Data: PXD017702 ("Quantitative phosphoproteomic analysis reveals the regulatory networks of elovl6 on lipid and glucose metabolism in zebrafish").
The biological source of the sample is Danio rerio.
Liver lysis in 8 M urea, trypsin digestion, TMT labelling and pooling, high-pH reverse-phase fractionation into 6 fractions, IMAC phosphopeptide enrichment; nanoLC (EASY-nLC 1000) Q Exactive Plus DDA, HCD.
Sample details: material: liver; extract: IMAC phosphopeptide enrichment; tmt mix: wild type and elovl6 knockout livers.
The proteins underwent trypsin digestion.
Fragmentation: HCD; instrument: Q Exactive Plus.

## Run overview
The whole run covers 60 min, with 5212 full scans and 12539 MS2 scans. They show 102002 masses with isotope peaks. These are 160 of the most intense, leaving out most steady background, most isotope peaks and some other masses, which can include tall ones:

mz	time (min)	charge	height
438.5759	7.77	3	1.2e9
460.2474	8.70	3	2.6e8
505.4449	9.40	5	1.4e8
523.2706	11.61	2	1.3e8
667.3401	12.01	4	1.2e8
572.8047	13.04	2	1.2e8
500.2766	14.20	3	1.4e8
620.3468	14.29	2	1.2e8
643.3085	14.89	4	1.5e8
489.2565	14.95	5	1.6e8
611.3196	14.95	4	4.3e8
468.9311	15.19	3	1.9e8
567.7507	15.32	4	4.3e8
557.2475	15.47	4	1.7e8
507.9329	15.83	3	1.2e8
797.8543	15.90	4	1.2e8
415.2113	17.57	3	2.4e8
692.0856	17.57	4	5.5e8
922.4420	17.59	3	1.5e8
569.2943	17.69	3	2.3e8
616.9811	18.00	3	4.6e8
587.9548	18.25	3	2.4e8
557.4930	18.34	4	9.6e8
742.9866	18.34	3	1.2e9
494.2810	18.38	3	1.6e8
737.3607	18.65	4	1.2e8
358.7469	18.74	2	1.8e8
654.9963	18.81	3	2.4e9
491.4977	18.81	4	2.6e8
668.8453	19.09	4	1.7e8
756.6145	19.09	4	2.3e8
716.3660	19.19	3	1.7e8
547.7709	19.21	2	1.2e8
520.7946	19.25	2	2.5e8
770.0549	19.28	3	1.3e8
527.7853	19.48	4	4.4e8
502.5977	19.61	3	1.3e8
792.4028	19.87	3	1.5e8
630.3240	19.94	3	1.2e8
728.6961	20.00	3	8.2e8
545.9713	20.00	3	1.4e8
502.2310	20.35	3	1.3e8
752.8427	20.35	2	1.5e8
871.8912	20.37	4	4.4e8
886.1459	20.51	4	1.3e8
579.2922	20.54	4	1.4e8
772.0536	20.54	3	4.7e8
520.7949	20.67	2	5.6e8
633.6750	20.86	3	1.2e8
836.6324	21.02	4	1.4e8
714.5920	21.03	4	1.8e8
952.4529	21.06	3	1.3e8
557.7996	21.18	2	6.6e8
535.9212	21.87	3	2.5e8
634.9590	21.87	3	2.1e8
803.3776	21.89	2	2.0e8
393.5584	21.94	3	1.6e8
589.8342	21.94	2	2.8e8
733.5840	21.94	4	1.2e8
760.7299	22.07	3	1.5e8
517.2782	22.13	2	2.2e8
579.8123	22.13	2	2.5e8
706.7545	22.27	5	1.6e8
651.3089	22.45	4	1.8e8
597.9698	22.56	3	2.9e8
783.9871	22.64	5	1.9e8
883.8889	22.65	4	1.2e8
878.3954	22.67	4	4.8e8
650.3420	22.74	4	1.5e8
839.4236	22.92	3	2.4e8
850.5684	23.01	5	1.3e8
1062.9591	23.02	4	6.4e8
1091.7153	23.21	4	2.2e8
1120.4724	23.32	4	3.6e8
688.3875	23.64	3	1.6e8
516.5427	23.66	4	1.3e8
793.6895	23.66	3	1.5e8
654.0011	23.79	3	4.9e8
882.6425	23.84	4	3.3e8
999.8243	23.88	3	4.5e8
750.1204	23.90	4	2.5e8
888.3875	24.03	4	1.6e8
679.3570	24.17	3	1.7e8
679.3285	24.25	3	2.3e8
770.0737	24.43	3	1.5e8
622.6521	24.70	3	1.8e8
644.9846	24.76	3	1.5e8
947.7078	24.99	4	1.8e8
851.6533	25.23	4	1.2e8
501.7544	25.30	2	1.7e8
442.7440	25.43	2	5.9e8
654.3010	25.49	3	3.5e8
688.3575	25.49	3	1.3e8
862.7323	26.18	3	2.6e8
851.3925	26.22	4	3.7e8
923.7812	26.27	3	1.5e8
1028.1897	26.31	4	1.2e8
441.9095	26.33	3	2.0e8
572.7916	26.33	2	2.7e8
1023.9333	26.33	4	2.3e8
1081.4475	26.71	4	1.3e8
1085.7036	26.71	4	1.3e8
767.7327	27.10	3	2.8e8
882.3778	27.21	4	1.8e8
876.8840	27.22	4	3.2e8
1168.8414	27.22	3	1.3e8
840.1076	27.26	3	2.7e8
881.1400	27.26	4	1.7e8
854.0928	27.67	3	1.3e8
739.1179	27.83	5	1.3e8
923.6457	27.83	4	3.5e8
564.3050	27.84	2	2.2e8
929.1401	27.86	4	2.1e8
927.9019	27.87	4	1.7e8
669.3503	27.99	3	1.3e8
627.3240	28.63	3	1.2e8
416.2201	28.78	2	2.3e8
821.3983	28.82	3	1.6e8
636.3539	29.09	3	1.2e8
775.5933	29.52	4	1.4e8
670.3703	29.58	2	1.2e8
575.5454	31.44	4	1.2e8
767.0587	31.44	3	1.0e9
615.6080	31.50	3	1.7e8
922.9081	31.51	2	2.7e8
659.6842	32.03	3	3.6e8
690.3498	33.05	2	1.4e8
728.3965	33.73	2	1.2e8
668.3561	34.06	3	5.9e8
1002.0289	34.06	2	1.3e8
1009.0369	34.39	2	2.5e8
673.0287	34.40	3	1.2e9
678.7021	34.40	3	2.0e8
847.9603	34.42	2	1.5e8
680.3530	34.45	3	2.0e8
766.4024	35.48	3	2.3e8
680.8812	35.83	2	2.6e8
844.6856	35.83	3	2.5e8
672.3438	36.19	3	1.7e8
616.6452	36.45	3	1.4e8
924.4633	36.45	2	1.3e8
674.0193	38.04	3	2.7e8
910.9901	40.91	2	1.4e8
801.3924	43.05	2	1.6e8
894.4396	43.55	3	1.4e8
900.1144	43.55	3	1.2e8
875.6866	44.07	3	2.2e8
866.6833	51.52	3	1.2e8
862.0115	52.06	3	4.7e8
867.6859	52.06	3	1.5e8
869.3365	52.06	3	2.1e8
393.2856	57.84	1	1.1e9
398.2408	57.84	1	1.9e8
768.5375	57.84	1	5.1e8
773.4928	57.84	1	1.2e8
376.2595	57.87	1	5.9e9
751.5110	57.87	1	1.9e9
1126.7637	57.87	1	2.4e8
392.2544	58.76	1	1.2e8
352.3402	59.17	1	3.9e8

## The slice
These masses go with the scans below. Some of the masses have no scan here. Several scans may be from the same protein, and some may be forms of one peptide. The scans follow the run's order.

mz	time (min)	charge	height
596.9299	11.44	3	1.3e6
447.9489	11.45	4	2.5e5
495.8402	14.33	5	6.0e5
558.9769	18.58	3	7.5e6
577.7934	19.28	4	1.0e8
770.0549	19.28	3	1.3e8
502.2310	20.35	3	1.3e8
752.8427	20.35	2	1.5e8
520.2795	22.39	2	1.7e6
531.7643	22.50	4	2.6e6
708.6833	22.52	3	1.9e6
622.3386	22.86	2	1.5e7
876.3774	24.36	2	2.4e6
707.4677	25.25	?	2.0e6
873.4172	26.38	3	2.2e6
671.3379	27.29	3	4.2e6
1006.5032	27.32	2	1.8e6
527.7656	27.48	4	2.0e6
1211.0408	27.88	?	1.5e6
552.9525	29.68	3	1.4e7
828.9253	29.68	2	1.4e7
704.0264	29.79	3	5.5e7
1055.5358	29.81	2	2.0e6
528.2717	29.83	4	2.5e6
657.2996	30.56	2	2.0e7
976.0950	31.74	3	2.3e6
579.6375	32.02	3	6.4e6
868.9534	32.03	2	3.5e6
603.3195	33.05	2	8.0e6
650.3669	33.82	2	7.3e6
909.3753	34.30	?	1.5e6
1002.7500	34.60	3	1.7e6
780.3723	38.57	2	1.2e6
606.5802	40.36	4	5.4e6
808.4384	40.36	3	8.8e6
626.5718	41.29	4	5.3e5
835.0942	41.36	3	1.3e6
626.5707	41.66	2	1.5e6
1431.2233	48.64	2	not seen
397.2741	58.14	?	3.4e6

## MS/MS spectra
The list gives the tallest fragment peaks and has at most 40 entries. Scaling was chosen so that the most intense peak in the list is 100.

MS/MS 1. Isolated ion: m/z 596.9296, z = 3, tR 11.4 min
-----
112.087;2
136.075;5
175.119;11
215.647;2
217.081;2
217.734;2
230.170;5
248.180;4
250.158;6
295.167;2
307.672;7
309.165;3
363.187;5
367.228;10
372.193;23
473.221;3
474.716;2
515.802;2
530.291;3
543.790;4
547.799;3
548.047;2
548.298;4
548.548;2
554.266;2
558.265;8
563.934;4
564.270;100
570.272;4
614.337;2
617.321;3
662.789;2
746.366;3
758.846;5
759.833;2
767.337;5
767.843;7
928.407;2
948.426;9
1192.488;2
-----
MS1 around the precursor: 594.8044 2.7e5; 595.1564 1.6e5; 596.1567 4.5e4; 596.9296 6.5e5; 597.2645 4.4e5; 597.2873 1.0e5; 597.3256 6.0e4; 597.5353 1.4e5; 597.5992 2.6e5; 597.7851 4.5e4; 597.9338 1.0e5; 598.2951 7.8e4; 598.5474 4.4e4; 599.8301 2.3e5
Peptide matches:
1. (tmt)-HYSESDEDS(ph)VRR: very high
What each peak is: [(175.119, "y1"), (215.647, "y3^2"), (367.228, "b1"), (530.291, "b2"), (617.321, "b3"), (309.165, "b3^2"), (746.366, "b4"), (948.426, "b6"), (474.716, "b6^2"), (1192.488, "b8"), (250.158, "y4-H3PO4^2"), (614.337, "y5-H3PO4"), (307.672, "y5-H3PO4^2"), (372.193, "y6-H3PO4^2"), (473.221, "y8-H3PO4^2"), (662.789, "y11-H3PO4^2"), (758.846, "b11-H3PO4^2"), (564.270, "precursor-H3PO4^3"), (217.081, "int. SE"), (112.087, "immonium R-NH3"), (136.075, "immonium Y"), (230.170, "whole tag")]

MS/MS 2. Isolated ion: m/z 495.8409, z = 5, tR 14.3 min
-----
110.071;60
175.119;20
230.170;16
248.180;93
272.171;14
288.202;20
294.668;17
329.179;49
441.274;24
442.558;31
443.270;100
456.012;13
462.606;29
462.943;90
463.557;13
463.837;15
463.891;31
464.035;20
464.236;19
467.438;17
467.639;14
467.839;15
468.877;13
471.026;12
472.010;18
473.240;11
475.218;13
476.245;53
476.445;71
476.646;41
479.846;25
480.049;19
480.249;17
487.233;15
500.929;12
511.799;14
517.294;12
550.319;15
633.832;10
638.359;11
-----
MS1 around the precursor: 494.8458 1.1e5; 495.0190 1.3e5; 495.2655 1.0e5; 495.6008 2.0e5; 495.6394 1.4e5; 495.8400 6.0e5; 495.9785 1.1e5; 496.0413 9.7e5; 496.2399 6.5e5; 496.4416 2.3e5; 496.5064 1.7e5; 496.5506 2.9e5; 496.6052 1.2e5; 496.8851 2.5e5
Peptide matches: no reliable match

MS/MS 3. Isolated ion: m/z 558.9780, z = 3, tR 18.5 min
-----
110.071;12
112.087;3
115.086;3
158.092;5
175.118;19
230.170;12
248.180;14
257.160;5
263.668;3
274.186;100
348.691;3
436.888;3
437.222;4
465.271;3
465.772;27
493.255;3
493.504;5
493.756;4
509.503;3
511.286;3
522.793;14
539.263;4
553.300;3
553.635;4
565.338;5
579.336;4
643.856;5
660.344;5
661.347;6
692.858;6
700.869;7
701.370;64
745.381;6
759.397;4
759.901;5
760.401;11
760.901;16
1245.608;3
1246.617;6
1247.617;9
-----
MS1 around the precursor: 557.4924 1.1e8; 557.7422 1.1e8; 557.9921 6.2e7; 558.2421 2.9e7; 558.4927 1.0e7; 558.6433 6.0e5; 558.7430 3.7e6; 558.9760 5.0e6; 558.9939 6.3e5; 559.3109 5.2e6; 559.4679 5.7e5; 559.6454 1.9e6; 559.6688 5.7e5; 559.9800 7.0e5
Peptide matches:
1. (tmt)-NK(tmt)NDNIEDVR: very high
What each peak is: [(175.118, "y1"), (274.186, "y2"), (745.381, "y6"), (465.772, "b4^2"), (522.793, "b5^2"), (579.336, "b6^2"), (643.856, "b7^2"), (701.370, "b8^2"), (158.092, "y1-NH3"), (257.160, "y2-NH3"), (692.858, "b8-NH3^2"), (553.300, "precursor-NH3^3"), (112.087, "immonium R-NH3"), (230.170, "whole tag"), (553.635, "precursor-NH3^3+i")]

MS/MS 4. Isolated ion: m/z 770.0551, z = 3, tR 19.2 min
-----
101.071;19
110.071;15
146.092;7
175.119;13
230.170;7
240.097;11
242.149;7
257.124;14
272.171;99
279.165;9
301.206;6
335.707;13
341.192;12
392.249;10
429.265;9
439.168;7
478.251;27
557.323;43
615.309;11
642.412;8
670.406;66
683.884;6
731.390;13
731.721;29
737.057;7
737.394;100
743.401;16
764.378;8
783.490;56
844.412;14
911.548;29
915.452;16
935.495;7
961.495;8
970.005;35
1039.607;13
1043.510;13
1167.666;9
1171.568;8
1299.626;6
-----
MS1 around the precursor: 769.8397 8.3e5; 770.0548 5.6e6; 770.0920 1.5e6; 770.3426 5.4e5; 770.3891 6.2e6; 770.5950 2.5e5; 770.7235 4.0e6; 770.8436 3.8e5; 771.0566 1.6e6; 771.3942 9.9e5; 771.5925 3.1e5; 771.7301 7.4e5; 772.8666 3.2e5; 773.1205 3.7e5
Peptide matches:
1. (tmt)-AQQIIQQQQATQHHS(ph)PR: very high
What each peak is: [(175.119, "y1"), (272.171, "y2"), (439.168, "y3"), (301.206, "b1"), (429.265, "b2"), (557.323, "b3"), (670.406, "b4"), (783.490, "b5"), (911.548, "b6"), (1039.607, "b7"), (1167.666, "b8"), (935.495, "b14^2"), (341.192, "y3-H3PO4"), (478.251, "y4-H3PO4"), (615.309, "y5-H3PO4"), (844.412, "y7-H3PO4"), (915.452, "y8-H3PO4"), (1043.510, "y9-H3PO4"), (1171.568, "y10-H3PO4"), (1299.626, "y11-H3PO4"), (970.005, "b15-H3PO4^2"), (642.412, "a4"), (737.394, "precursor-H3PO4^3"), (764.378, "precursor-NH3^3"), (242.149, "int. QI"), (257.124, "int. QQ"), (101.071, "immonium Q"), (110.071, "immonium H"), (230.170, "whole tag")]

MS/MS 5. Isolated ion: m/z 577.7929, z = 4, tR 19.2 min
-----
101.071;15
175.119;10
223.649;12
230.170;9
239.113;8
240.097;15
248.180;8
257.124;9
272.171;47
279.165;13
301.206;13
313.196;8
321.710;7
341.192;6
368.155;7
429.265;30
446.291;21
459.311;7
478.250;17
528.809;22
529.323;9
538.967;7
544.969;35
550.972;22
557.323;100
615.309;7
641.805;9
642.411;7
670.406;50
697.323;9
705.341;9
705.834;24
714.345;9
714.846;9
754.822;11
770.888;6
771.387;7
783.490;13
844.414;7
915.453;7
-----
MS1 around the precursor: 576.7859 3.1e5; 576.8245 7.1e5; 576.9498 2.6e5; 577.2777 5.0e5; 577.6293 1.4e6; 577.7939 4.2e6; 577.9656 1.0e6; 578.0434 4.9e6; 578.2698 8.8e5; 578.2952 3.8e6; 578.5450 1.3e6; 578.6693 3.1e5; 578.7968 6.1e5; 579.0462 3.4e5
Same neutral mass as scan 4, at another charge and at about the same time. Recurring here: scan 4's b1, b2, b3, b4, b5, y1 and y2.
Peptide matches:
1. (tmt)-AQQIIQQQQATQHHS(ph)PR: very high
What each peak is: [(175.119, "y1"), (272.171, "y2"), (301.206, "b1"), (429.265, "b2"), (557.323, "b3"), (670.406, "b4"), (783.490, "b5"), (341.192, "y3-H3PO4"), (478.250, "y4-H3PO4"), (615.309, "y5-H3PO4"), (844.414, "y7-H3PO4"), (915.453, "y8-H3PO4"), (714.345, "y12-H3PO4^2"), (754.822, "y12-NH3^2"), (770.888, "y13-H3PO4^2"), (529.323, "a3"), (642.411, "a4"), (257.124, "int. QQ"), (101.071, "immonium Q"), (230.170, "whole tag"), (714.846, "y12-H3PO4^2+i"), (771.387, "y13-H3PO4^2+i")]

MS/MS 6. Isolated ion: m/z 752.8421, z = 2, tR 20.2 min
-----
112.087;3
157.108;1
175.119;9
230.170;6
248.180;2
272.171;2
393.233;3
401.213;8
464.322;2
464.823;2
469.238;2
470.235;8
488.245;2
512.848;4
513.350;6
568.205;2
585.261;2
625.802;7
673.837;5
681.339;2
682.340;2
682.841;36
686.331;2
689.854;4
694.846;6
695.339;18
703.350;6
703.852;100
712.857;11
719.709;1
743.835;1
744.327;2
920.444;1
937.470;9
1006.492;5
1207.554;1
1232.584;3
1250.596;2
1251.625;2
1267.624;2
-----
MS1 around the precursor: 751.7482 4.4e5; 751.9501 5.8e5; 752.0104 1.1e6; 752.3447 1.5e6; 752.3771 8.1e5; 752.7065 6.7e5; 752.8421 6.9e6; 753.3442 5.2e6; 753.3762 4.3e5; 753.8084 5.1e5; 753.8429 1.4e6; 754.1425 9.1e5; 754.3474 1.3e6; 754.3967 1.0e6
Peptide matches:
1. (tmt)-YWSRDS(ph)PER: very high
What each peak is: [(175.119, "y1"), (401.213, "y3"), (568.205, "y4"), (393.233, "b1"), (937.470, "b5"), (469.238, "b5^2"), (157.108, "y1-H2O"), (470.235, "y4-H3PO4"), (585.261, "y5-H3PO4"), (920.444, "b5-NH3"), (1006.492, "b6-H3PO4"), (1232.584, "b8-H3PO4"), (703.852, "precursor-H3PO4^2"), (743.835, "precursor-H2O^2"), (744.327, "precursor-NH3^2"), (112.087, "immonium R-NH3"), (230.170, "whole tag")]

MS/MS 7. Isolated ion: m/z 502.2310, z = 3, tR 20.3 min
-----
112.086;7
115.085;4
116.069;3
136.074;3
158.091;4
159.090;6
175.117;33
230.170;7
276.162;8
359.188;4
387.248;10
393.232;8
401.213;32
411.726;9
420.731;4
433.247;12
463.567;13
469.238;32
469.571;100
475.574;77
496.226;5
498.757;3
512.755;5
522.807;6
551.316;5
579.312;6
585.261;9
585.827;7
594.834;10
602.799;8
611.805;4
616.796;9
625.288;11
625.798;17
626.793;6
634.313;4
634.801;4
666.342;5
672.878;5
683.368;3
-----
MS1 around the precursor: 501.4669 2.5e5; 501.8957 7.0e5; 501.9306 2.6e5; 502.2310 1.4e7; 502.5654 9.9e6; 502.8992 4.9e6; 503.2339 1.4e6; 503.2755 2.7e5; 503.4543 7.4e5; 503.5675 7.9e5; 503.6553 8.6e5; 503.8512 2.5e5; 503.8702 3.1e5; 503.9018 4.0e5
The same neutral mass as scan 6, at another charge and at about the same time. The peaks in common include that scan's b1, b5^2, y1 and y3.
Peptide matches:
1. (tmt)-YWSRDS(ph)PER: very high
What each peak is: [(175.117, "y1"), (401.213, "y3"), (393.232, "b1"), (579.312, "b2"), (666.342, "b3"), (411.726, "b4^2"), (469.238, "b5^2"), (158.091, "y1-NH3"), (585.261, "y5-H3PO4"), (616.796, "b8-H3PO4^2"), (551.316, "a2"), (469.571, "precursor-H3PO4^3"), (496.226, "precursor-H2O^3"), (112.086, "immonium R-NH3"), (136.074, "immonium Y"), (159.090, "immonium W"), (230.170, "whole tag")]

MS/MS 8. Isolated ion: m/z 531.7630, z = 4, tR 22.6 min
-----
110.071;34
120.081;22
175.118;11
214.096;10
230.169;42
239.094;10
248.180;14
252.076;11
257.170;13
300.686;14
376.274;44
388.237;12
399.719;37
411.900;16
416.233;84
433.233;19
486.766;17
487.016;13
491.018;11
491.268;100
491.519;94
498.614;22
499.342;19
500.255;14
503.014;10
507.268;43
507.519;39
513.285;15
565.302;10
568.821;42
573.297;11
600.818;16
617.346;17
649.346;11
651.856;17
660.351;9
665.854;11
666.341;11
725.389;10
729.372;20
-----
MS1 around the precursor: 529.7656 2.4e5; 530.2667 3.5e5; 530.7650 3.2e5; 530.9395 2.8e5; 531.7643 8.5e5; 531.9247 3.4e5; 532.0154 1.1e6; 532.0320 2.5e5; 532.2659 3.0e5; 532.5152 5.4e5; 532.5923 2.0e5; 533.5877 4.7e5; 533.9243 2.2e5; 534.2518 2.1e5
Peptide matches:
1. (tmt)-GEPFS(ph)PAM(ox)RPESHK(tmt): very high
What each peak is: [(376.274, "y1"), (257.170, "y2^2"), (300.686, "y3^2"), (565.302, "y7^2"), (600.818, "y8^2"), (649.346, "y9^2"), (433.233, "y9^3"), (416.233, "b2"), (513.285, "b3"), (660.351, "b4"), (568.821, "y8-CH4SO^2"), (617.346, "y9-CH4SO^2"), (729.372, "b5-H3PO4"), (388.237, "a2"), (507.268, "precursor-H3PO4^4"), (110.071, "immonium H"), (120.081, "immonium F"), (230.169, "whole tag"), (507.519, "precursor-H3PO4^4+i")]

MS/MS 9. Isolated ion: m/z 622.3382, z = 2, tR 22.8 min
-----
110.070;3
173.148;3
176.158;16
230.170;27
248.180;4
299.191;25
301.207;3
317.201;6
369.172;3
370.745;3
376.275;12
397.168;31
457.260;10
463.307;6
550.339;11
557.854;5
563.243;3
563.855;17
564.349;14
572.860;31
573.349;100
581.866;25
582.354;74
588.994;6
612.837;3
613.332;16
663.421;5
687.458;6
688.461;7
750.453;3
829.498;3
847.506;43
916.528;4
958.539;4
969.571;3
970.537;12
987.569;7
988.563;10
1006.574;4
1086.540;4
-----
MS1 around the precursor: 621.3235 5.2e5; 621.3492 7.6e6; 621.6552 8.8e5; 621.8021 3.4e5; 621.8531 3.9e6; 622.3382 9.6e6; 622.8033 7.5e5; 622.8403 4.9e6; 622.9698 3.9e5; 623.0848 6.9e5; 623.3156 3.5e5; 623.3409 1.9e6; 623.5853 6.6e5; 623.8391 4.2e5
Peptide matches:
1. (tmt)-S(ph)PSLSSK(tmt): high
2. (tmt)-S(ph)PSISSK(tmt): very low
Mass alone cannot separate the I and L versions.
What each peak is (best match): [(376.275, "y1"), (463.307, "y2"), (550.339, "y3"), (663.421, "y4"), (750.453, "y5"), (847.506, "y6"), (397.168, "b1"), (829.498, "y6-H2O"), (563.243, "b3-H2O"), (369.172, "a1"), (573.349, "precursor-H3PO4^2"), (613.332, "precursor-H2O^2"), (230.170, "whole tag")]

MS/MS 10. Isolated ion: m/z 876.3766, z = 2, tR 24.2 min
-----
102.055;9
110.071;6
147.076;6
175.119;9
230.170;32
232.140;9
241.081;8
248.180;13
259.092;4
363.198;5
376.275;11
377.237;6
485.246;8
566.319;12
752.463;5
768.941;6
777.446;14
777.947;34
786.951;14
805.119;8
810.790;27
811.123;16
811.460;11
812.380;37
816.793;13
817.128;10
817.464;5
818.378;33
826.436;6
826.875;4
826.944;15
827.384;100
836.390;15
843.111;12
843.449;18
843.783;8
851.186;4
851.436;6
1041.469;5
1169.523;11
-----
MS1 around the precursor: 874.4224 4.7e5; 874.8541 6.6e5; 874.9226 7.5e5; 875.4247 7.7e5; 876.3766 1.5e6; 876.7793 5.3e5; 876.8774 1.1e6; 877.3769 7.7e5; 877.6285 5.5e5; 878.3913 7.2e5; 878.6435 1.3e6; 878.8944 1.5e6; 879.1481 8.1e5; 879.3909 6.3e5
Peptide matches:
1. (tmt)-FC(cam)SASC(cam)VQPSS(ph)GR: low
2. (tmt)-FC(cam)SASC(cam)VQPS(ph)SGR: low
Localization is not certain.
What each peak is (best match): [(175.119, "y1"), (232.140, "y2"), (377.237, "b1"), (1041.469, "b7"), (1169.523, "b8"), (485.246, "y5-H3PO4"), (827.384, "precursor-H3PO4^2"), (230.170, "whole tag")]

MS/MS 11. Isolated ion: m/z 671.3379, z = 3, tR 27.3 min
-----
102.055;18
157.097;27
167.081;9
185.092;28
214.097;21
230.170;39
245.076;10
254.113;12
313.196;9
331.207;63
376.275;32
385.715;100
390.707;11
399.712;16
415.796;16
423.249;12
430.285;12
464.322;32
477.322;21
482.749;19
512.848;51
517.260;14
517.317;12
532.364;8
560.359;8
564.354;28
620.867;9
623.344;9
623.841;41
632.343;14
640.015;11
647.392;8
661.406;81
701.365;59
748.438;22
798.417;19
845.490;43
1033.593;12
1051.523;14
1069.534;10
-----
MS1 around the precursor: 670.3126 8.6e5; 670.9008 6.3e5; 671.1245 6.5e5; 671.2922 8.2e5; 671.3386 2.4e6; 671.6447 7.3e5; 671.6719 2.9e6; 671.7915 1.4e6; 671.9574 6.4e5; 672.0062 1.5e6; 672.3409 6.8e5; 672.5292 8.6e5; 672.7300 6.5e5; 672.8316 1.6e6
Peptide matches:
1. (tmt)-SLSDS(ph)PPSSPSPSTK(tmt): very high
What each peak is: [(376.275, "y1"), (477.322, "y2"), (564.354, "y3"), (661.406, "y4"), (331.207, "y4^2"), (748.438, "y5"), (845.490, "y6"), (423.249, "y6^2"), (430.285, "b2"), (517.317, "b3"), (632.343, "b4"), (701.365, "b5-H3PO4"), (798.417, "b6-H3PO4"), (1069.534, "b9-H3PO4"), (157.097, "int. PS-CO"), (167.081, "int. PS-H2O"), (185.092, "int. PS"), (230.170, "whole tag")]

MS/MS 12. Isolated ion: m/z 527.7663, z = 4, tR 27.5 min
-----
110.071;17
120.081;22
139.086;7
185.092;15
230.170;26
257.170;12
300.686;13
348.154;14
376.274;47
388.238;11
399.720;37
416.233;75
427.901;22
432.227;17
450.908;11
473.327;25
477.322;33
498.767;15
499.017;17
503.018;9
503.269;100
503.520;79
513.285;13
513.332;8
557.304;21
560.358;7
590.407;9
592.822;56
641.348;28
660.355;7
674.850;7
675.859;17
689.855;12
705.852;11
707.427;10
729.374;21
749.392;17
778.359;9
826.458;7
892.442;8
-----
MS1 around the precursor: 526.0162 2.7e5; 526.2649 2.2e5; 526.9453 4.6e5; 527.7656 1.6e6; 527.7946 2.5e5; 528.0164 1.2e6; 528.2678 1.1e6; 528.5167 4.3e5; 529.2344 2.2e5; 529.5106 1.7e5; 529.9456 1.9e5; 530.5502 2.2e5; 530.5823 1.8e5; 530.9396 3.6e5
Relative to scan 8, the neutral mass is about 15.99 Da lighter. Recurring here: scan 8's b2, b3, b4, y1, y2^2 and y3^2. Shifted by that mass, divided by the ion's charge: scan 8's y7^2 to 557.304, y8^2 to 592.822, y9^2 to 641.348, y9^3 to 427.901.
Peptide matches:
1. (tmt)-GEPFS(ph)PAMRPESHK(tmt): very high
What each peak is: [(376.274, "y1"), (513.332, "y2"), (257.170, "y2^2"), (300.686, "y3^2"), (826.458, "y5"), (557.304, "y7^2"), (592.822, "y8^2"), (641.348, "y9^2"), (427.901, "y9^3"), (416.233, "b2"), (513.285, "b3"), (660.355, "b4"), (675.859, "y10-H3PO4^2"), (749.392, "y11-H3PO4^2"), (729.374, "b5-H3PO4"), (705.852, "b11-H3PO4^2"), (388.238, "a2"), (503.269, "precursor-H3PO4^4"), (110.071, "immonium H"), (120.081, "immonium F"), (230.170, "whole tag"), (503.520, "precursor-H3PO4^4+i")]

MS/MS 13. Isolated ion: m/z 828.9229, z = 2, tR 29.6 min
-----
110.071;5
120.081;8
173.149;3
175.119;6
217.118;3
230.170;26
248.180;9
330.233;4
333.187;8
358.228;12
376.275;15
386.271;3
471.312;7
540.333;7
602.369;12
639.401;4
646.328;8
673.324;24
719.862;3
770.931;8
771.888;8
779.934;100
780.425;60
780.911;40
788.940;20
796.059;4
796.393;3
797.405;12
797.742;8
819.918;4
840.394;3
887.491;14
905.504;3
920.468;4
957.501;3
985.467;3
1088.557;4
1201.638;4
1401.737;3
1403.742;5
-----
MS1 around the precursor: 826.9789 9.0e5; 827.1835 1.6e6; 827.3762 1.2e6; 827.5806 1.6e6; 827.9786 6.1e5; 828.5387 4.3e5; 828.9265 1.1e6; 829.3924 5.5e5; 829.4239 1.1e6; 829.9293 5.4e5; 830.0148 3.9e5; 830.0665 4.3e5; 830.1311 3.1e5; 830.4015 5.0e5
Peptide matches:
1. (tmt)-QLS(ph)VC(cam)GTPEK(tmt): very high
What each peak is: [(376.275, "y1"), (602.369, "y3"), (920.468, "y6"), (358.228, "b1"), (471.312, "b2"), (1088.557, "y8-H3PO4"), (1201.638, "y9-H3PO4"), (540.333, "b3-H3PO4"), (639.401, "b4-H3PO4"), (957.501, "b7-H3PO4"), (330.233, "a1"), (779.934, "precursor-H3PO4^2"), (819.918, "precursor-H2O^2"), (230.170, "whole tag")]

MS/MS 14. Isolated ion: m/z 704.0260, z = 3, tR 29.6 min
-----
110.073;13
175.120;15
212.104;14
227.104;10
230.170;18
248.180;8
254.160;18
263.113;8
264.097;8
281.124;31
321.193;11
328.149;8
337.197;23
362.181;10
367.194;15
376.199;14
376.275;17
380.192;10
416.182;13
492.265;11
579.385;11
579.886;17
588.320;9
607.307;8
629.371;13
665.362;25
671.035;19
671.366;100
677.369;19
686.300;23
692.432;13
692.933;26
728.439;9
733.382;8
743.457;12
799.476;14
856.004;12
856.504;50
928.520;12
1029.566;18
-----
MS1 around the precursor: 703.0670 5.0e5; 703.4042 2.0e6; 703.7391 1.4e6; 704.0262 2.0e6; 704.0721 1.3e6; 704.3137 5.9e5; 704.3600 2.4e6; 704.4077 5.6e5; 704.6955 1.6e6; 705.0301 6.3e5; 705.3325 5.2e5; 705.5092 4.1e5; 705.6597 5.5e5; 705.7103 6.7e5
Peptide matches:
1. (tmt)-YRS(ph)DIHTEAVQAALAR: high
What each peak is: [(175.120, "y1"), (629.371, "y6"), (728.439, "y7"), (799.476, "y8"), (928.520, "y9"), (1029.566, "y10"), (416.182, "b4^2"), (733.382, "b4-H3PO4"), (367.194, "b4-H3PO4^2"), (492.265, "b6-H3PO4^2"), (607.307, "b8-H3PO4^2"), (671.366, "precursor-H3PO4^3"), (110.073, "immonium H"), (230.170, "whole tag")]

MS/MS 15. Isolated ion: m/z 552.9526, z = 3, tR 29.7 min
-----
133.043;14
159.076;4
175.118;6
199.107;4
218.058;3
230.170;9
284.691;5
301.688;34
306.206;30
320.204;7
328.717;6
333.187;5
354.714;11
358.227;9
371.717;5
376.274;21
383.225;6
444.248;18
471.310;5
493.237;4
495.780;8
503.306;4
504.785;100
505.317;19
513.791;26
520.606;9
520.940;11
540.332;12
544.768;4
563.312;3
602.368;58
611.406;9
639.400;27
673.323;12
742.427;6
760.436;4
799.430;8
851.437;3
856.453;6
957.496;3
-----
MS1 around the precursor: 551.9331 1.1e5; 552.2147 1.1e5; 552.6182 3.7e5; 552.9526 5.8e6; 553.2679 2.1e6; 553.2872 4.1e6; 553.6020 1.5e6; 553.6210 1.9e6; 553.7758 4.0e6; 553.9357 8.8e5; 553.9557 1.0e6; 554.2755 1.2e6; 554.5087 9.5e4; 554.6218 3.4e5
Same neutral mass as scan 13, in a different charge state and at about the same time. Recurring here: that scan's b1, b2, y1 and y3.
Peptide matches:
1. (tmt)-QLS(ph)VC(cam)GTPEK(tmt): very high
What each peak is: [(376.274, "y1"), (505.317, "y2"), (602.368, "y3"), (301.688, "y3^2"), (760.436, "y5"), (358.227, "b1"), (471.310, "b2"), (742.427, "y5-H2O"), (371.717, "y5-H2O^2"), (540.332, "b3-H3PO4"), (639.400, "b4-H3PO4"), (799.430, "b5-H3PO4"), (856.453, "b6-H3PO4"), (957.496, "b7-H3PO4"), (159.076, "int. GT"), (199.107, "int. TP"), (218.058, "int. C(cam)G"), (133.043, "immonium C(cam)"), (230.170, "whole tag")]

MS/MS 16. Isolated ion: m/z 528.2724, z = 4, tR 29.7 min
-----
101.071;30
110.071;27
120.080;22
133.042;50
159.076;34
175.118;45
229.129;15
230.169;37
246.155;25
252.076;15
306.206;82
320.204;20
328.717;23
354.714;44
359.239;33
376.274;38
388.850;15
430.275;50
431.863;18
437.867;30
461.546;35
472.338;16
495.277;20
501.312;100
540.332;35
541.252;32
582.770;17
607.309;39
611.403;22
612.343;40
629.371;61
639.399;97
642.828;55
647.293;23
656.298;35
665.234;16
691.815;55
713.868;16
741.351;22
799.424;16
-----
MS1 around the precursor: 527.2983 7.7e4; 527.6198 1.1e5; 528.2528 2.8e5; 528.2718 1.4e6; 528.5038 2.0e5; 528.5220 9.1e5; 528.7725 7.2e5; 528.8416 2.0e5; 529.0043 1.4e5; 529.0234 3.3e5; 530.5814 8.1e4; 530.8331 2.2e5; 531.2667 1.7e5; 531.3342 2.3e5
Peptide matches:
1. (tmt)-YRS(ph)DIHTEAVQAALAR: high
What each peak is: [(175.118, "y1"), (246.155, "y2"), (359.239, "y3"), (430.275, "y4"), (501.312, "y5"), (629.371, "y6"), (541.252, "b6^2"), (656.298, "b8^2"), (437.867, "b8^3"), (691.815, "b9^2"), (461.546, "b9^3"), (741.351, "b10^2"), (229.129, "y2-NH3"), (612.343, "y6-NH3"), (582.770, "b7-H2O^2"), (607.309, "b8-H3PO4^2"), (647.293, "b8-H2O^2"), (642.828, "b9-H3PO4^2"), (101.071, "immonium Q"), (110.071, "immonium H"), (230.169, "whole tag")]

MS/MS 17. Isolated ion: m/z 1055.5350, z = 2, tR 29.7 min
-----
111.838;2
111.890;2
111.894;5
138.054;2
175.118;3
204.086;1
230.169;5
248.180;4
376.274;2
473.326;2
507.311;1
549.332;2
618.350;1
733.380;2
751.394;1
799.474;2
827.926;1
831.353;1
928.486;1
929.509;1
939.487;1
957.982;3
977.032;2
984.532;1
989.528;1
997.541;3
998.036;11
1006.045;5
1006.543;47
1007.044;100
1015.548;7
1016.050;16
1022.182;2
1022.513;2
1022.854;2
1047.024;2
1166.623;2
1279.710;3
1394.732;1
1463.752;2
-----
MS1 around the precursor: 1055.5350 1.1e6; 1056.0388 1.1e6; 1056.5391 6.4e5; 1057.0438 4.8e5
Peptide matches:
1. (tmt)-YRS(ph)DIHTEAVQAALAR: high
What each peak is: [(175.118, "y1"), (799.474, "y8"), (1166.623, "y11"), (1279.710, "y12"), (1394.732, "y13"), (549.332, "b2"), (831.353, "b4"), (1463.752, "y14-H3PO4"), (618.350, "b3-H3PO4"), (733.380, "b4-H3PO4"), (1006.543, "precursor-H3PO4^2"), (1047.024, "precursor-NH3^2"), (230.169, "whole tag"), (1007.044, "precursor-H3PO4^2+i")]

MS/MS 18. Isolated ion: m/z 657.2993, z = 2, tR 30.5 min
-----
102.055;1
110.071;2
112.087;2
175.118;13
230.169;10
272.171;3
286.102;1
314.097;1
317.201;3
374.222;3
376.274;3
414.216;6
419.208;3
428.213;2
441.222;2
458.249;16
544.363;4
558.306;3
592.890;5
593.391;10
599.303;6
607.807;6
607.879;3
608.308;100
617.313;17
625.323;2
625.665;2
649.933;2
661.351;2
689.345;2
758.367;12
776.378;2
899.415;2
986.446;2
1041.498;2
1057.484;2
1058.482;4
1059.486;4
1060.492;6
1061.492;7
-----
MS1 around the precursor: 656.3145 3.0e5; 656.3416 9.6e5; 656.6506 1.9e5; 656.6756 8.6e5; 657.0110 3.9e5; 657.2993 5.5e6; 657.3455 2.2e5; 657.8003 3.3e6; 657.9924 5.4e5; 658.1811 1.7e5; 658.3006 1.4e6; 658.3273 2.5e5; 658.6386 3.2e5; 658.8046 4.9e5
Peptide matches:
1. (tmt)-SGPSMS(ph)PWR: very high
What each peak is: [(175.118, "y1"), (458.249, "y3"), (317.201, "b1"), (374.222, "b2"), (558.306, "b4"), (689.345, "b5"), (441.222, "y3-NH3"), (899.415, "y8-H3PO4"), (758.367, "b6-H3PO4"), (1041.498, "b8-H3PO4"), (661.351, "a5"), (608.308, "precursor-H3PO4^2"), (112.087, "immonium R-NH3"), (230.169, "whole tag")]

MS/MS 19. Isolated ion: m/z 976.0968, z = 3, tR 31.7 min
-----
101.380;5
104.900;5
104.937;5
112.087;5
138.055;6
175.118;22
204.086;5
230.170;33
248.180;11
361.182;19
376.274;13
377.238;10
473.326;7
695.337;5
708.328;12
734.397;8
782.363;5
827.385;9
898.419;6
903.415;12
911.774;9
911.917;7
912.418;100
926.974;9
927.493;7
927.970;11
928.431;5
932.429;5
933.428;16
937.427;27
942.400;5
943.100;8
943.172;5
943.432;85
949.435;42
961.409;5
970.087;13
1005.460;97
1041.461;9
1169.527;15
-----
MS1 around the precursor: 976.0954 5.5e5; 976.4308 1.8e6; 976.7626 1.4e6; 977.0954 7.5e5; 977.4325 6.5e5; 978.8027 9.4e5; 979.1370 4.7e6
Peptide matches:
1. (tmt)-FC(cam)SASC(cam)VQPSSGRST(ph)PAEAFEGER: moderate
2. (tmt)-FC(cam)SASC(cam)VQPSSGRS(ph)TPAEAFEGER: very low
Localization is not certain.
What each peak is (best match): [(175.118, "y1"), (361.182, "y3"), (708.328, "y6"), (1005.460, "y9"), (377.238, "b1"), (695.337, "b4"), (782.363, "b5"), (942.400, "b6"), (1041.461, "b7"), (1169.527, "b8"), (827.385, "b13^2"), (961.409, "b15^2"), (912.418, "b15-H3PO4^2"), (943.432, "precursor-H3PO4^3"), (970.087, "precursor-H2O^3"), (112.087, "immonium R-NH3"), (230.170, "whole tag")]

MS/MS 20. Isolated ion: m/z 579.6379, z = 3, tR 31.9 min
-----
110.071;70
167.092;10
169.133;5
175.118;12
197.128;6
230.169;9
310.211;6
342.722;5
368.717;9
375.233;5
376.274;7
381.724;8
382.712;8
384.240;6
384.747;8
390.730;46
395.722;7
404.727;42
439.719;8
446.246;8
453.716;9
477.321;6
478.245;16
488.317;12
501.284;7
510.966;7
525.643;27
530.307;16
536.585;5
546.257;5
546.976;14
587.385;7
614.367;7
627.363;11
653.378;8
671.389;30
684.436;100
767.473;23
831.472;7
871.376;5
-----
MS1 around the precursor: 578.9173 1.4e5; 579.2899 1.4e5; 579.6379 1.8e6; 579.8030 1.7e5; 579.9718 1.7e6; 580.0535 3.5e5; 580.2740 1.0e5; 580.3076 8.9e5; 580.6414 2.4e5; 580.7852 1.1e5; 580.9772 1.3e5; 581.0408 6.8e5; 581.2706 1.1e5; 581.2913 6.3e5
Peptide matches:
1. (tmt)-T(ph)TSLGHM(ox)PVLLSR: low
2. (tmt)-TTS(ph)LGHM(ox)PVLLSR: very low
3. (tmt)-TT(ph)SLGHM(ox)PVLLSR: very low
Localization is not certain.
What each peak is (best match): [(175.118, "y1"), (375.233, "y3"), (488.317, "y4"), (587.385, "y5"), (684.436, "y6"), (342.722, "y6^2"), (831.472, "y7"), (453.716, "b6^2"), (767.473, "y7-CH4SO"), (501.284, "b3-H3PO4"), (614.367, "b4-H3PO4"), (671.389, "b5-H3PO4"), (404.727, "b6-H3PO4^2"), (478.245, "b7-H3PO4^2"), (546.976, "precursor-H3PO4^3"), (169.133, "int. PV-CO"), (197.128, "int. PV"), (310.211, "int. PVL"), (110.071, "immonium H"), (230.169, "whole tag")]

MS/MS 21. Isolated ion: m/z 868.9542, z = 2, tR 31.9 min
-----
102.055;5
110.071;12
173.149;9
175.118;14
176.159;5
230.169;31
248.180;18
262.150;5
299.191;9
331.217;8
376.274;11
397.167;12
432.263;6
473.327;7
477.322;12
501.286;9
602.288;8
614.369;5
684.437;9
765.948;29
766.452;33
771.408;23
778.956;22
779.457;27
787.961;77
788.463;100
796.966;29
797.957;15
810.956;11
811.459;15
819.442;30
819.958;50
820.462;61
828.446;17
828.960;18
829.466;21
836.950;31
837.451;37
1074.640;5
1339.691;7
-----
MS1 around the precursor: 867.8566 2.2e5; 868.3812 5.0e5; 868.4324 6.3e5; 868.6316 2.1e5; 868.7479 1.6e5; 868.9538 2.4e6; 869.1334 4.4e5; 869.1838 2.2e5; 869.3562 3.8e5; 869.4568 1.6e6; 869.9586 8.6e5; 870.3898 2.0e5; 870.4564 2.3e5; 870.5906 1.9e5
Peptide matches:
1. (tmt)-TTS(ph)LGHM(ox)PVLLSR: high
What each peak is: [(175.118, "y1"), (262.150, "y2"), (684.437, "y6"), (331.217, "b1"), (432.263, "b2"), (1074.640, "y10-CH4SO"), (501.286, "b3-H3PO4"), (614.369, "b4-H3PO4"), (819.958, "precursor-H3PO4^2"), (836.950, "precursor-CH4SO^2"), (110.071, "immonium H"), (230.169, "whole tag"), (820.462, "precursor-H3PO4^2+i"), (837.451, "precursor-CH4SO^2+i")]

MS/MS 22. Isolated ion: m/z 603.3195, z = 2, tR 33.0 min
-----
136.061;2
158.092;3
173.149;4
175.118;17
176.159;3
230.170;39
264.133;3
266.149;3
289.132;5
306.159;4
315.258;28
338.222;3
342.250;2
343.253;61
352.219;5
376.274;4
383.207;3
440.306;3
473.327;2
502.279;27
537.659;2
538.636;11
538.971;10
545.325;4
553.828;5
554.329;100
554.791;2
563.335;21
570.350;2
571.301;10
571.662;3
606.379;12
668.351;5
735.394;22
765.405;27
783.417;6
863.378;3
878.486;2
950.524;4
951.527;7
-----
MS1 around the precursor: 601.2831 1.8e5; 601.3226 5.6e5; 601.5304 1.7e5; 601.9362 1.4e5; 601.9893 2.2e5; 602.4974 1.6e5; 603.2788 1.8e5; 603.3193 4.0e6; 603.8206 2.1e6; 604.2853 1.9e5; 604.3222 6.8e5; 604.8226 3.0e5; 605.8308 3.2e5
Peptide matches:
1. (tmt)-LPPS(ph)PVMR: high
2. (tmt)-IPPS(ph)PVMR: very low
Mass alone cannot separate the I and L versions.
What each peak is (best match): [(175.118, "y1"), (306.159, "y2"), (502.279, "y4"), (863.378, "y7"), (343.253, "b1"), (440.306, "b2"), (158.092, "y1-NH3"), (289.132, "y2-NH3"), (571.301, "y5-H3PO4"), (668.351, "y6-H3PO4"), (765.405, "y7-H3PO4"), (383.207, "y7-H3PO4^2"), (606.379, "b4-H3PO4"), (315.258, "a1"), (554.329, "precursor-H3PO4^2"), (230.170, "whole tag")]

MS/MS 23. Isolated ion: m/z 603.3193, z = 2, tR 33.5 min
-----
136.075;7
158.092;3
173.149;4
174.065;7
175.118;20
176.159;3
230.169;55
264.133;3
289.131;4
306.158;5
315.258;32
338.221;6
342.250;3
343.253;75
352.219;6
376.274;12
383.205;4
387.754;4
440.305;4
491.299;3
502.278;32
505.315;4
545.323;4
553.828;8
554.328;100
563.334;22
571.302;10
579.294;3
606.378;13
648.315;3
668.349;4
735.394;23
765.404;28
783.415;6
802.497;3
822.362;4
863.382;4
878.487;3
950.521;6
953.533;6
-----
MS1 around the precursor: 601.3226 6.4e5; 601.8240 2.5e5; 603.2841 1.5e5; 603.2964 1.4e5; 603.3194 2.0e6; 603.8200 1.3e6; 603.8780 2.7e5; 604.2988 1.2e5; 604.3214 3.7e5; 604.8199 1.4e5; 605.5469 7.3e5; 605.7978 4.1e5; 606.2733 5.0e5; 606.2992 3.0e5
The same precursor as scan 22. Recurring here: that scan's b1, b2, y1, y2, y4 and y7.
Peptide matches:
1. (tmt)-LPPS(ph)PVMR: high
2. (tmt)-IPPS(ph)PVMR: very low
Mass alone cannot separate the I and L versions.
What each peak is (best match): [(175.118, "y1"), (306.158, "y2"), (502.278, "y4"), (863.382, "y7"), (343.253, "b1"), (440.305, "b2"), (158.092, "y1-NH3"), (289.131, "y2-NH3"), (571.302, "y5-H3PO4"), (668.349, "y6-H3PO4"), (765.404, "y7-H3PO4"), (383.205, "y7-H3PO4^2"), (606.378, "b4-H3PO4"), (802.497, "b6-H3PO4"), (315.258, "a1"), (554.328, "precursor-H3PO4^2"), (230.169, "whole tag")]

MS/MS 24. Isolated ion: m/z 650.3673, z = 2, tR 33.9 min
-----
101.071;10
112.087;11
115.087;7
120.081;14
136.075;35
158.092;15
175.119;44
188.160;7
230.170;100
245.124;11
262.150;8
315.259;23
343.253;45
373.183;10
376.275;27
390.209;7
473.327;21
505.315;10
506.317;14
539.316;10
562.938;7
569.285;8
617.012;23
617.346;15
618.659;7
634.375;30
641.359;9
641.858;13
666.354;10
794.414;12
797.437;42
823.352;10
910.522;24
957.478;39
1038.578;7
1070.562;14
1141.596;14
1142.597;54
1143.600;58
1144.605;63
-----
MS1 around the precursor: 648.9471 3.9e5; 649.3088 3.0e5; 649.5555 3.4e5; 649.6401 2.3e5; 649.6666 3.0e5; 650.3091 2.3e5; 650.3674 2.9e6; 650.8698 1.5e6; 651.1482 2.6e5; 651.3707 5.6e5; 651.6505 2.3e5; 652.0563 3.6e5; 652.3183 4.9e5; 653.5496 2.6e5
Peptide matches:
1. (tmt)-IYQYIQSR: very high
What each peak is: [(175.119, "y1"), (262.150, "y2"), (390.209, "y3"), (666.354, "y5"), (794.414, "y6"), (957.478, "y7"), (343.253, "b1"), (506.317, "b2"), (634.375, "b3"), (797.437, "b4"), (910.522, "b5"), (1038.578, "b6"), (158.092, "y1-NH3"), (245.124, "y2-NH3"), (373.183, "y3-NH3"), (617.346, "b3-NH3"), (315.259, "a1"), (641.359, "precursor-H2O^2"), (641.858, "precursor-NH3^2"), (101.071, "immonium Q"), (112.087, "immonium R-NH3"), (136.075, "immonium Y"), (230.170, "whole tag")]

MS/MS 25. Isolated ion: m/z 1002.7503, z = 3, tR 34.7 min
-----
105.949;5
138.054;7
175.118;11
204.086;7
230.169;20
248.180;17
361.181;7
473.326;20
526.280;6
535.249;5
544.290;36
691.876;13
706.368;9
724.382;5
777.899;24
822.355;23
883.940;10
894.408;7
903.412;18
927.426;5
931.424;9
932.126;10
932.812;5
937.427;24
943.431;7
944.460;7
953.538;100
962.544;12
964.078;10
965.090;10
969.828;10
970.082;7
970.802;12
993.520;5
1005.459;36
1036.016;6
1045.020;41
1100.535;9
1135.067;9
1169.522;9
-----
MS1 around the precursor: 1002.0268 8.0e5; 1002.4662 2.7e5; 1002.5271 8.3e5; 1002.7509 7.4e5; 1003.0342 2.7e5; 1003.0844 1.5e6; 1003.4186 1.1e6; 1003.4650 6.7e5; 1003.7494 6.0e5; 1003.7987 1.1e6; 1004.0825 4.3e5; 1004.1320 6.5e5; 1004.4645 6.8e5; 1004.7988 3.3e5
Peptide matches: no peptide assigned

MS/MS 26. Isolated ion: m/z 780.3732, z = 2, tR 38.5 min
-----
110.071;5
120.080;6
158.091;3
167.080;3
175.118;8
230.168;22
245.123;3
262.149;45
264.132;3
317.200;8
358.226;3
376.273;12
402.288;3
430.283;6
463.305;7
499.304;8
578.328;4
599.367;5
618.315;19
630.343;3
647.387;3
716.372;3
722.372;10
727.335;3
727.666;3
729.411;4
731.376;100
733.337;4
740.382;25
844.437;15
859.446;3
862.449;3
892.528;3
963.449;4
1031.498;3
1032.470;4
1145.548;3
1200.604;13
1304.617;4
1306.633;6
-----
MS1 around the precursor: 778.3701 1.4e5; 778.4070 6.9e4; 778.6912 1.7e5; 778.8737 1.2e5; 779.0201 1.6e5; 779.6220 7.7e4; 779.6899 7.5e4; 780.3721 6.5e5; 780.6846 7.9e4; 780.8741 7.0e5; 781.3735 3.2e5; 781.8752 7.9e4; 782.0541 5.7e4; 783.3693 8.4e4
Peptide matches:
1. (tmt)-SLS(ph)MVDLQDSR: very high
What each peak is: [(175.118, "y1"), (262.149, "y2"), (618.315, "y5"), (733.337, "y6"), (963.449, "y8"), (317.200, "b1"), (430.283, "b2"), (158.091, "y1-NH3"), (245.123, "y2-NH3"), (1032.470, "y9-H3PO4"), (1145.548, "y10-H3PO4"), (499.304, "b3-H3PO4"), (630.343, "b4-H3PO4"), (729.411, "b5-H3PO4"), (844.437, "b6-H3PO4"), (1200.604, "b9-H3PO4"), (402.288, "a2"), (731.376, "precursor-H3PO4^2"), (230.168, "whole tag")]

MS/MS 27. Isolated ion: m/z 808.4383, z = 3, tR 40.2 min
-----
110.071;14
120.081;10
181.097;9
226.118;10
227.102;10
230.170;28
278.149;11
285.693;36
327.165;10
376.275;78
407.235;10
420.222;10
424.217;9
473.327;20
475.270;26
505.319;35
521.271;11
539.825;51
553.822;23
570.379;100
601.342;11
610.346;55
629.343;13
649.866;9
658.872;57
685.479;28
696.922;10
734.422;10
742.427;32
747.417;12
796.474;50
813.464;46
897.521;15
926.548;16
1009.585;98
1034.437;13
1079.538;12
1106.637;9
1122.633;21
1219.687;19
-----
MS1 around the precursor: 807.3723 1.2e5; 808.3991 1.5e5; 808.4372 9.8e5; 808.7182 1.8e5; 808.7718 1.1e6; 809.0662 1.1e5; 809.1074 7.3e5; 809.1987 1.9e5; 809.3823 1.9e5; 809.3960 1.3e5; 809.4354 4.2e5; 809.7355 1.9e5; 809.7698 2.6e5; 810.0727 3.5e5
Peptide matches:
1. (tmt)-GSTPGLALT(ph)PPPQTPEPPK(tmt): very high
What each peak is: [(376.275, "y1"), (473.327, "y2"), (570.379, "y3"), (285.693, "y3^2"), (796.474, "y5"), (897.521, "y6"), (1122.633, "y8"), (1219.687, "y9"), (610.346, "y9^2"), (658.872, "y10^2"), (475.270, "b3"), (629.343, "b5"), (742.427, "b6"), (813.464, "b7"), (926.548, "b8"), (601.342, "y9-H2O^2"), (649.866, "y10-H2O^2"), (1009.585, "b9-H3PO4"), (1106.637, "b10-H3PO4"), (226.118, "int. PQ"), (227.102, "int. PE"), (327.165, "int. PQT"), (420.222, "int. PPPQ"), (424.217, "int. PPQT"), (521.271, "int. PPPQT"), (230.170, "whole tag")]

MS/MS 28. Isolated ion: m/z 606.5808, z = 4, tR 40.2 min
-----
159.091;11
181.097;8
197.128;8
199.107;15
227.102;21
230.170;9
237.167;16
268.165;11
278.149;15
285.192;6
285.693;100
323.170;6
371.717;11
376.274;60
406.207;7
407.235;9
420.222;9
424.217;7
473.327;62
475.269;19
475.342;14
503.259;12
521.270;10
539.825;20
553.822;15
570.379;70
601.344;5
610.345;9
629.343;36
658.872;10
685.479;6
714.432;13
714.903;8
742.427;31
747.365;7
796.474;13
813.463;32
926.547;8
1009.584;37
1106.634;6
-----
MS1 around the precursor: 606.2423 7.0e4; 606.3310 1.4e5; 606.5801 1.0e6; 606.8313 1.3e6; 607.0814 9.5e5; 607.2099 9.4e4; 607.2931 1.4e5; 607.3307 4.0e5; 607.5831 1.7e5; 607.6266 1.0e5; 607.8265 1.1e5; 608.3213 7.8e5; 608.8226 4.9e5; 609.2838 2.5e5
The same neutral mass as scan 27, in a different charge state and at about the same time. Shared peaks include that scan's b8, y1, y2, y3, y3^2, y5, y9^2 and y10^2.
Peptide matches:
1. (tmt)-GSTPGLALT(ph)PPPQTPEPPK(tmt): very high
What each peak is: [(376.274, "y1"), (473.327, "y2"), (237.167, "y2^2"), (570.379, "y3"), (285.693, "y3^2"), (796.474, "y5"), (610.345, "y9^2"), (658.872, "y10^2"), (475.269, "b3"), (629.343, "b5"), (742.427, "b6"), (813.463, "b7"), (926.547, "b8"), (601.344, "y9-H2O^2"), (1009.584, "b9-H3PO4"), (1106.634, "b10-H3PO4"), (714.432, "a6"), (181.097, "int. TP-H2O"), (199.107, "int. TP"), (227.102, "int. PE"), (268.165, "int. PGL"), (323.170, "int. PPQ"), (420.222, "int. PPPQ"), (424.217, "int. PPQT"), (521.270, "int. PPPQT"), (230.170, "whole tag")]

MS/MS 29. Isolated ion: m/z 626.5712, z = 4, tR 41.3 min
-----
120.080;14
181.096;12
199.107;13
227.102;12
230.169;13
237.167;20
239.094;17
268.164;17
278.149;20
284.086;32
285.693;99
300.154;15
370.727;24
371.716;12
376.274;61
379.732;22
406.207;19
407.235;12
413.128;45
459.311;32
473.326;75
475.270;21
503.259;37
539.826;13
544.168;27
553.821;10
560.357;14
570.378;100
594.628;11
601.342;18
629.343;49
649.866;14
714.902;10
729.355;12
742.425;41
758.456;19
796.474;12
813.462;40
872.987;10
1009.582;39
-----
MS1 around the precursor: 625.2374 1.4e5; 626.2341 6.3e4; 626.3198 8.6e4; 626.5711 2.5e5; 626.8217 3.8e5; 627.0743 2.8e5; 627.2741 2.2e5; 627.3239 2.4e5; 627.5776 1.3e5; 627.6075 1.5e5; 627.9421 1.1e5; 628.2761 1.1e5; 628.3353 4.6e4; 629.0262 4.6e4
Compared with scan 28, this peptide measures about 79.96 Da heavier. Shared peaks include scan 28's b6, b7, y1, y2, y2^2, y3, y3^2 and y5.
Peptide matches:
1. (tmt)-GSTPGLALT(ph)PPPQT(ph)PEPPK(tmt): very high
What each peak is: [(376.274, "y1"), (473.326, "y2"), (237.167, "y2^2"), (570.378, "y3"), (285.693, "y3^2"), (796.474, "y5"), (475.270, "b3"), (629.343, "b5"), (742.425, "b6"), (813.462, "b7"), (601.342, "y9-H3PO4^2"), (649.866, "y10-H3PO4^2"), (1009.582, "b9-H3PO4"), (181.096, "int. TP-H2O"), (199.107, "int. TP"), (227.102, "int. PE"), (268.164, "int. PGL"), (230.169, "whole tag")]

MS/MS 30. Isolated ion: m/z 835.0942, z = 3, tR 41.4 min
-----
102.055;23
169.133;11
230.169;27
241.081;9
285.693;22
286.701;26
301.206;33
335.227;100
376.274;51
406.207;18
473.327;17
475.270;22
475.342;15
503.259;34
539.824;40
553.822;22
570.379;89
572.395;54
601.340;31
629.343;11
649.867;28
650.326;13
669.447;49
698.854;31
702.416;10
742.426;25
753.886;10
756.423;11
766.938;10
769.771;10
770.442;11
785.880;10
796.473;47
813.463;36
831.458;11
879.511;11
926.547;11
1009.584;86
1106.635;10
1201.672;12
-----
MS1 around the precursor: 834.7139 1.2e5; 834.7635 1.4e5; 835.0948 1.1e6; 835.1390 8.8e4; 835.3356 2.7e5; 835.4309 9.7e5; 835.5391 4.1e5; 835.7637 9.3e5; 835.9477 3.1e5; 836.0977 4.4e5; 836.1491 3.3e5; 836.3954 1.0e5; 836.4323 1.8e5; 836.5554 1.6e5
The same neutral mass as scan 29, in a different charge state and at about the same time. Recurring here: that scan's b5, b6, b7, y1, y2, y3, y3^2 and y5.
Peptide matches:
1. (tmt)-GSTPGLALT(ph)PPPQT(ph)PEPPK(tmt): very high
What each peak is: [(376.274, "y1"), (473.327, "y2"), (570.379, "y3"), (285.693, "y3^2"), (796.473, "y5"), (650.326, "y9^2"), (698.854, "y10^2"), (475.270, "b3"), (629.343, "b5"), (742.426, "b6"), (813.463, "b7"), (926.547, "b8"), (879.511, "y6-H3PO4"), (1201.672, "y9-H3PO4"), (601.340, "y9-H3PO4^2"), (649.867, "y10-H3PO4^2"), (1009.584, "b9-H3PO4"), (1106.635, "b10-H3PO4"), (102.055, "immonium E"), (230.169, "whole tag")]

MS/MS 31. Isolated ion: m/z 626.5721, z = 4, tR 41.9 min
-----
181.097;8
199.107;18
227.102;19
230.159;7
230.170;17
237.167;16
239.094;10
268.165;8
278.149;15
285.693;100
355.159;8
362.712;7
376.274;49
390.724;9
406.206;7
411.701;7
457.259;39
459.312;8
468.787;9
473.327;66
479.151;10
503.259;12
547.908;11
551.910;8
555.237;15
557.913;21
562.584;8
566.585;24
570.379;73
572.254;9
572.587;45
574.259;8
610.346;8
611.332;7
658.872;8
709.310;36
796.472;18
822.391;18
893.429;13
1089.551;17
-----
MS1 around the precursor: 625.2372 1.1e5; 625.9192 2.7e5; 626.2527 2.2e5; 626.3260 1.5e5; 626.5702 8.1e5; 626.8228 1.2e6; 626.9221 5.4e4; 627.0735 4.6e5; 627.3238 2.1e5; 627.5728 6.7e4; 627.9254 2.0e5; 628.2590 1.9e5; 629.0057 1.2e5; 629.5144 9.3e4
The same neutral mass as scan 30, at another charge. A modification may sit on another residue here, which would move the fragments between the two sites. Recurring here: scan 30's y1, y2, y3, y3^2 and y5.
Peptide matches:
1. (tmt)-GST(ph)PGLALT(ph)PPPQTPEPPK(tmt): low
2. (tmt)-GS(ph)TPGLALT(ph)PPPQTPEPPK(tmt): very low
Localization is not certain.
What each peak is (best match): [(376.274, "y1"), (473.327, "y2"), (237.167, "y2^2"), (570.379, "y3"), (285.693, "y3^2"), (796.472, "y5"), (610.346, "y9^2"), (658.872, "y10^2"), (555.237, "b3"), (709.310, "b5"), (822.391, "b6"), (893.429, "b7"), (457.259, "b3-H3PO4"), (611.332, "b5-H3PO4"), (1089.551, "b9-H3PO4"), (181.097, "int. TP-H2O"), (199.107, "int. TP"), (227.102, "int. PE"), (268.165, "int. PGL"), (230.170, "whole tag")]

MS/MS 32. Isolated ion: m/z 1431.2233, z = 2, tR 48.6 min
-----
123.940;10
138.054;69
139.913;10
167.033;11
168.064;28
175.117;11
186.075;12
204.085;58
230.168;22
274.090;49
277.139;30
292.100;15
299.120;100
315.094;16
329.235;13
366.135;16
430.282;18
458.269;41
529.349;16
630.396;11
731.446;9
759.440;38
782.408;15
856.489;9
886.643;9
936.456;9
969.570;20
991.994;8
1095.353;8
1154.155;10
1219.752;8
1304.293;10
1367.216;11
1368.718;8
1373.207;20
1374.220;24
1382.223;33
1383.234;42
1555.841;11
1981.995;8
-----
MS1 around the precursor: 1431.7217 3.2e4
Peptide matches:
1. (tmt)-VTVTEPIPLNLEETTDAPSS(ph)PVSR: moderate
2. (tmt)-VTVTEPIPLNLEETTDAPS(ph)SPVSR: very low
Localization is not certain.
What each peak is (best match): [(175.117, "y1"), (458.269, "y4"), (329.235, "b1"), (430.282, "b2"), (529.349, "b3"), (630.396, "b4"), (759.440, "b5"), (856.489, "b6"), (969.570, "b7"), (782.408, "y8-H3PO4"), (731.446, "a5"), (1382.223, "precursor-H3PO4^2"), (230.168, "whole tag")]

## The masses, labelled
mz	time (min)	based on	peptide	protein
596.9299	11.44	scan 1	(tmt)-HYSESDEDS(ph)VRR	eef2k
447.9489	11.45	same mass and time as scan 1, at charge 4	(tmt)-HYSESDEDS(ph)VRR	eef2k
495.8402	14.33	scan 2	not assigned	-
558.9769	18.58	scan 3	(tmt)-NK(tmt)NDNIEDVR	eef2k
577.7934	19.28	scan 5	(tmt)-AQQIIQQQQATQHHS(ph)PR	brd4
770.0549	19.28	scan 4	(tmt)-AQQIIQQQQATQHHS(ph)PR	brd4
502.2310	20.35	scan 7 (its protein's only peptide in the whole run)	(tmt)-YWSRDS(ph)PER	rbm5 (rests on one peptide)
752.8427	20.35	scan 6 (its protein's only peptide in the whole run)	(tmt)-YWSRDS(ph)PER	rbm5 (rests on one peptide)
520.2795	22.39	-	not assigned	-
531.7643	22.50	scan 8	(tmt)-GEPFS(ph)PAM(ox)RPESHK(tmt)	brd4
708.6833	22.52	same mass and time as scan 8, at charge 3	(tmt)-GEPFS(ph)PAM(ox)RPESHK(tmt)	brd4
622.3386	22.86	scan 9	(tmt)-S(ph)PSLSSK(tmt)	usp24
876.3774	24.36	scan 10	(tmt)-FC(cam)SASC(cam)VQPSS(ph)GR (site uncertain)	l3mbtl1b
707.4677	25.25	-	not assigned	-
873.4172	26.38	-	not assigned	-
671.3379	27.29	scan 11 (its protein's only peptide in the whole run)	(tmt)-SLSDS(ph)PPSSPSPSTK(tmt)	ppp1r12b (rests on one peptide)
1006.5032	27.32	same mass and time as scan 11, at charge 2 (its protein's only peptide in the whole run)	(tmt)-SLSDS(ph)PPSSPSPSTK(tmt)	ppp1r12b (rests on one peptide)
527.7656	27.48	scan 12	(tmt)-GEPFS(ph)PAMRPESHK(tmt)	brd4
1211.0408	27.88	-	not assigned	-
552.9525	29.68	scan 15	(tmt)-QLS(ph)VC(cam)GTPEK(tmt)	usp24
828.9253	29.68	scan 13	(tmt)-QLS(ph)VC(cam)GTPEK(tmt)	usp24
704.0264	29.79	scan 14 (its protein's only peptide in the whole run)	(tmt)-YRS(ph)DIHTEAVQAALAR	dip2ba (rests on one peptide)
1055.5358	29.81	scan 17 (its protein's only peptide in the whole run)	(tmt)-YRS(ph)DIHTEAVQAALAR	dip2ba (rests on one peptide)
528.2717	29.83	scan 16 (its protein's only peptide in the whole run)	(tmt)-YRS(ph)DIHTEAVQAALAR	dip2ba (rests on one peptide)
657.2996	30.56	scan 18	(tmt)-SGPSMS(ph)PWR	dnttip2
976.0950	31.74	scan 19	(tmt)-FC(cam)SASC(cam)VQPSSGRST(ph)PAEAFEGER (site uncertain)	l3mbtl1b
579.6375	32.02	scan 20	(tmt)-T(ph)TSLGHM(ox)PVLLSR (site uncertain)	eef2k
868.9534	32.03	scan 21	(tmt)-TTS(ph)LGHM(ox)PVLLSR	eef2k
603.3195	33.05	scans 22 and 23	(tmt)-LPPS(ph)PVMR	brd4
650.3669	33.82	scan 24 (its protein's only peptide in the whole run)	(tmt)-IYQYIQSR	dyrk1b (rests on one peptide)
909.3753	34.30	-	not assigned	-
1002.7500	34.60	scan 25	not assigned	-
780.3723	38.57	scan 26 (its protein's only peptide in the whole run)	(tmt)-SLS(ph)MVDLQDSR	dab2ipa (rests on one peptide)
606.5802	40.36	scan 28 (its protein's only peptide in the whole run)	(tmt)-GSTPGLALT(ph)PPPQTPEPPK(tmt)	g3bp2b (rests on one peptide)
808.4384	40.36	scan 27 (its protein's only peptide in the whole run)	(tmt)-GSTPGLALT(ph)PPPQTPEPPK(tmt)	g3bp2b (rests on one peptide)
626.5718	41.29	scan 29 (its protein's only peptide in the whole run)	(tmt)-GSTPGLALT(ph)PPPQT(ph)PEPPK(tmt)	g3bp2b (rests on one peptide)
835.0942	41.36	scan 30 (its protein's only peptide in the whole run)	(tmt)-GSTPGLALT(ph)PPPQT(ph)PEPPK(tmt)	g3bp2b (rests on one peptide)
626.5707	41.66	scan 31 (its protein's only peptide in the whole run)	(tmt)-GST(ph)PGLALT(ph)PPPQTPEPPK(tmt) (site uncertain)	g3bp2b (rests on one peptide)
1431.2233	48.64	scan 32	(tmt)-VTVTEPIPLNLEETTDAPSS(ph)PVSR (site uncertain)	dnttip2
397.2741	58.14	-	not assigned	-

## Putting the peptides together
- Scans 1, 3, 20 and 21: 3 peptides of Eukaryotic elongation factor 2 kinase (eef2k, E7F318). These scans cover residues 90-99, 390-402 and 488-499 of its 744 residues.
- Scans 4, 5, 8, 12, 22 and 23: 3 peptides of Bromodomain-containing protein 4 (brd4, F1R5H6). These scans cover residues 1110-1126 and 1184-1205 of its 1444 residues.
- Scans 9, 13 and 15: 2 peptides of Ubiquitin carboxyl-terminal hydrolase 24 (usp24, F1Q6K1). These scans cover residues 1147-1153 and 1287-1296 of its 2621 residues.
- Scans 10 and 19: 2 peptides of Lethal(3)malignant brain tumor-like protein 4 isoform X1 (l3mbtl1b, A0AC58HJN2). These scans cover residues 155-178 of its 786 residues.
- Scans 18 and 32: 2 peptides of Deoxynucleotidyltransferase terminal-interacting protein 2 (dnttip2, A0A8N7UZA2). These scans cover residues 229-252 and 273-281 of its 941 residues.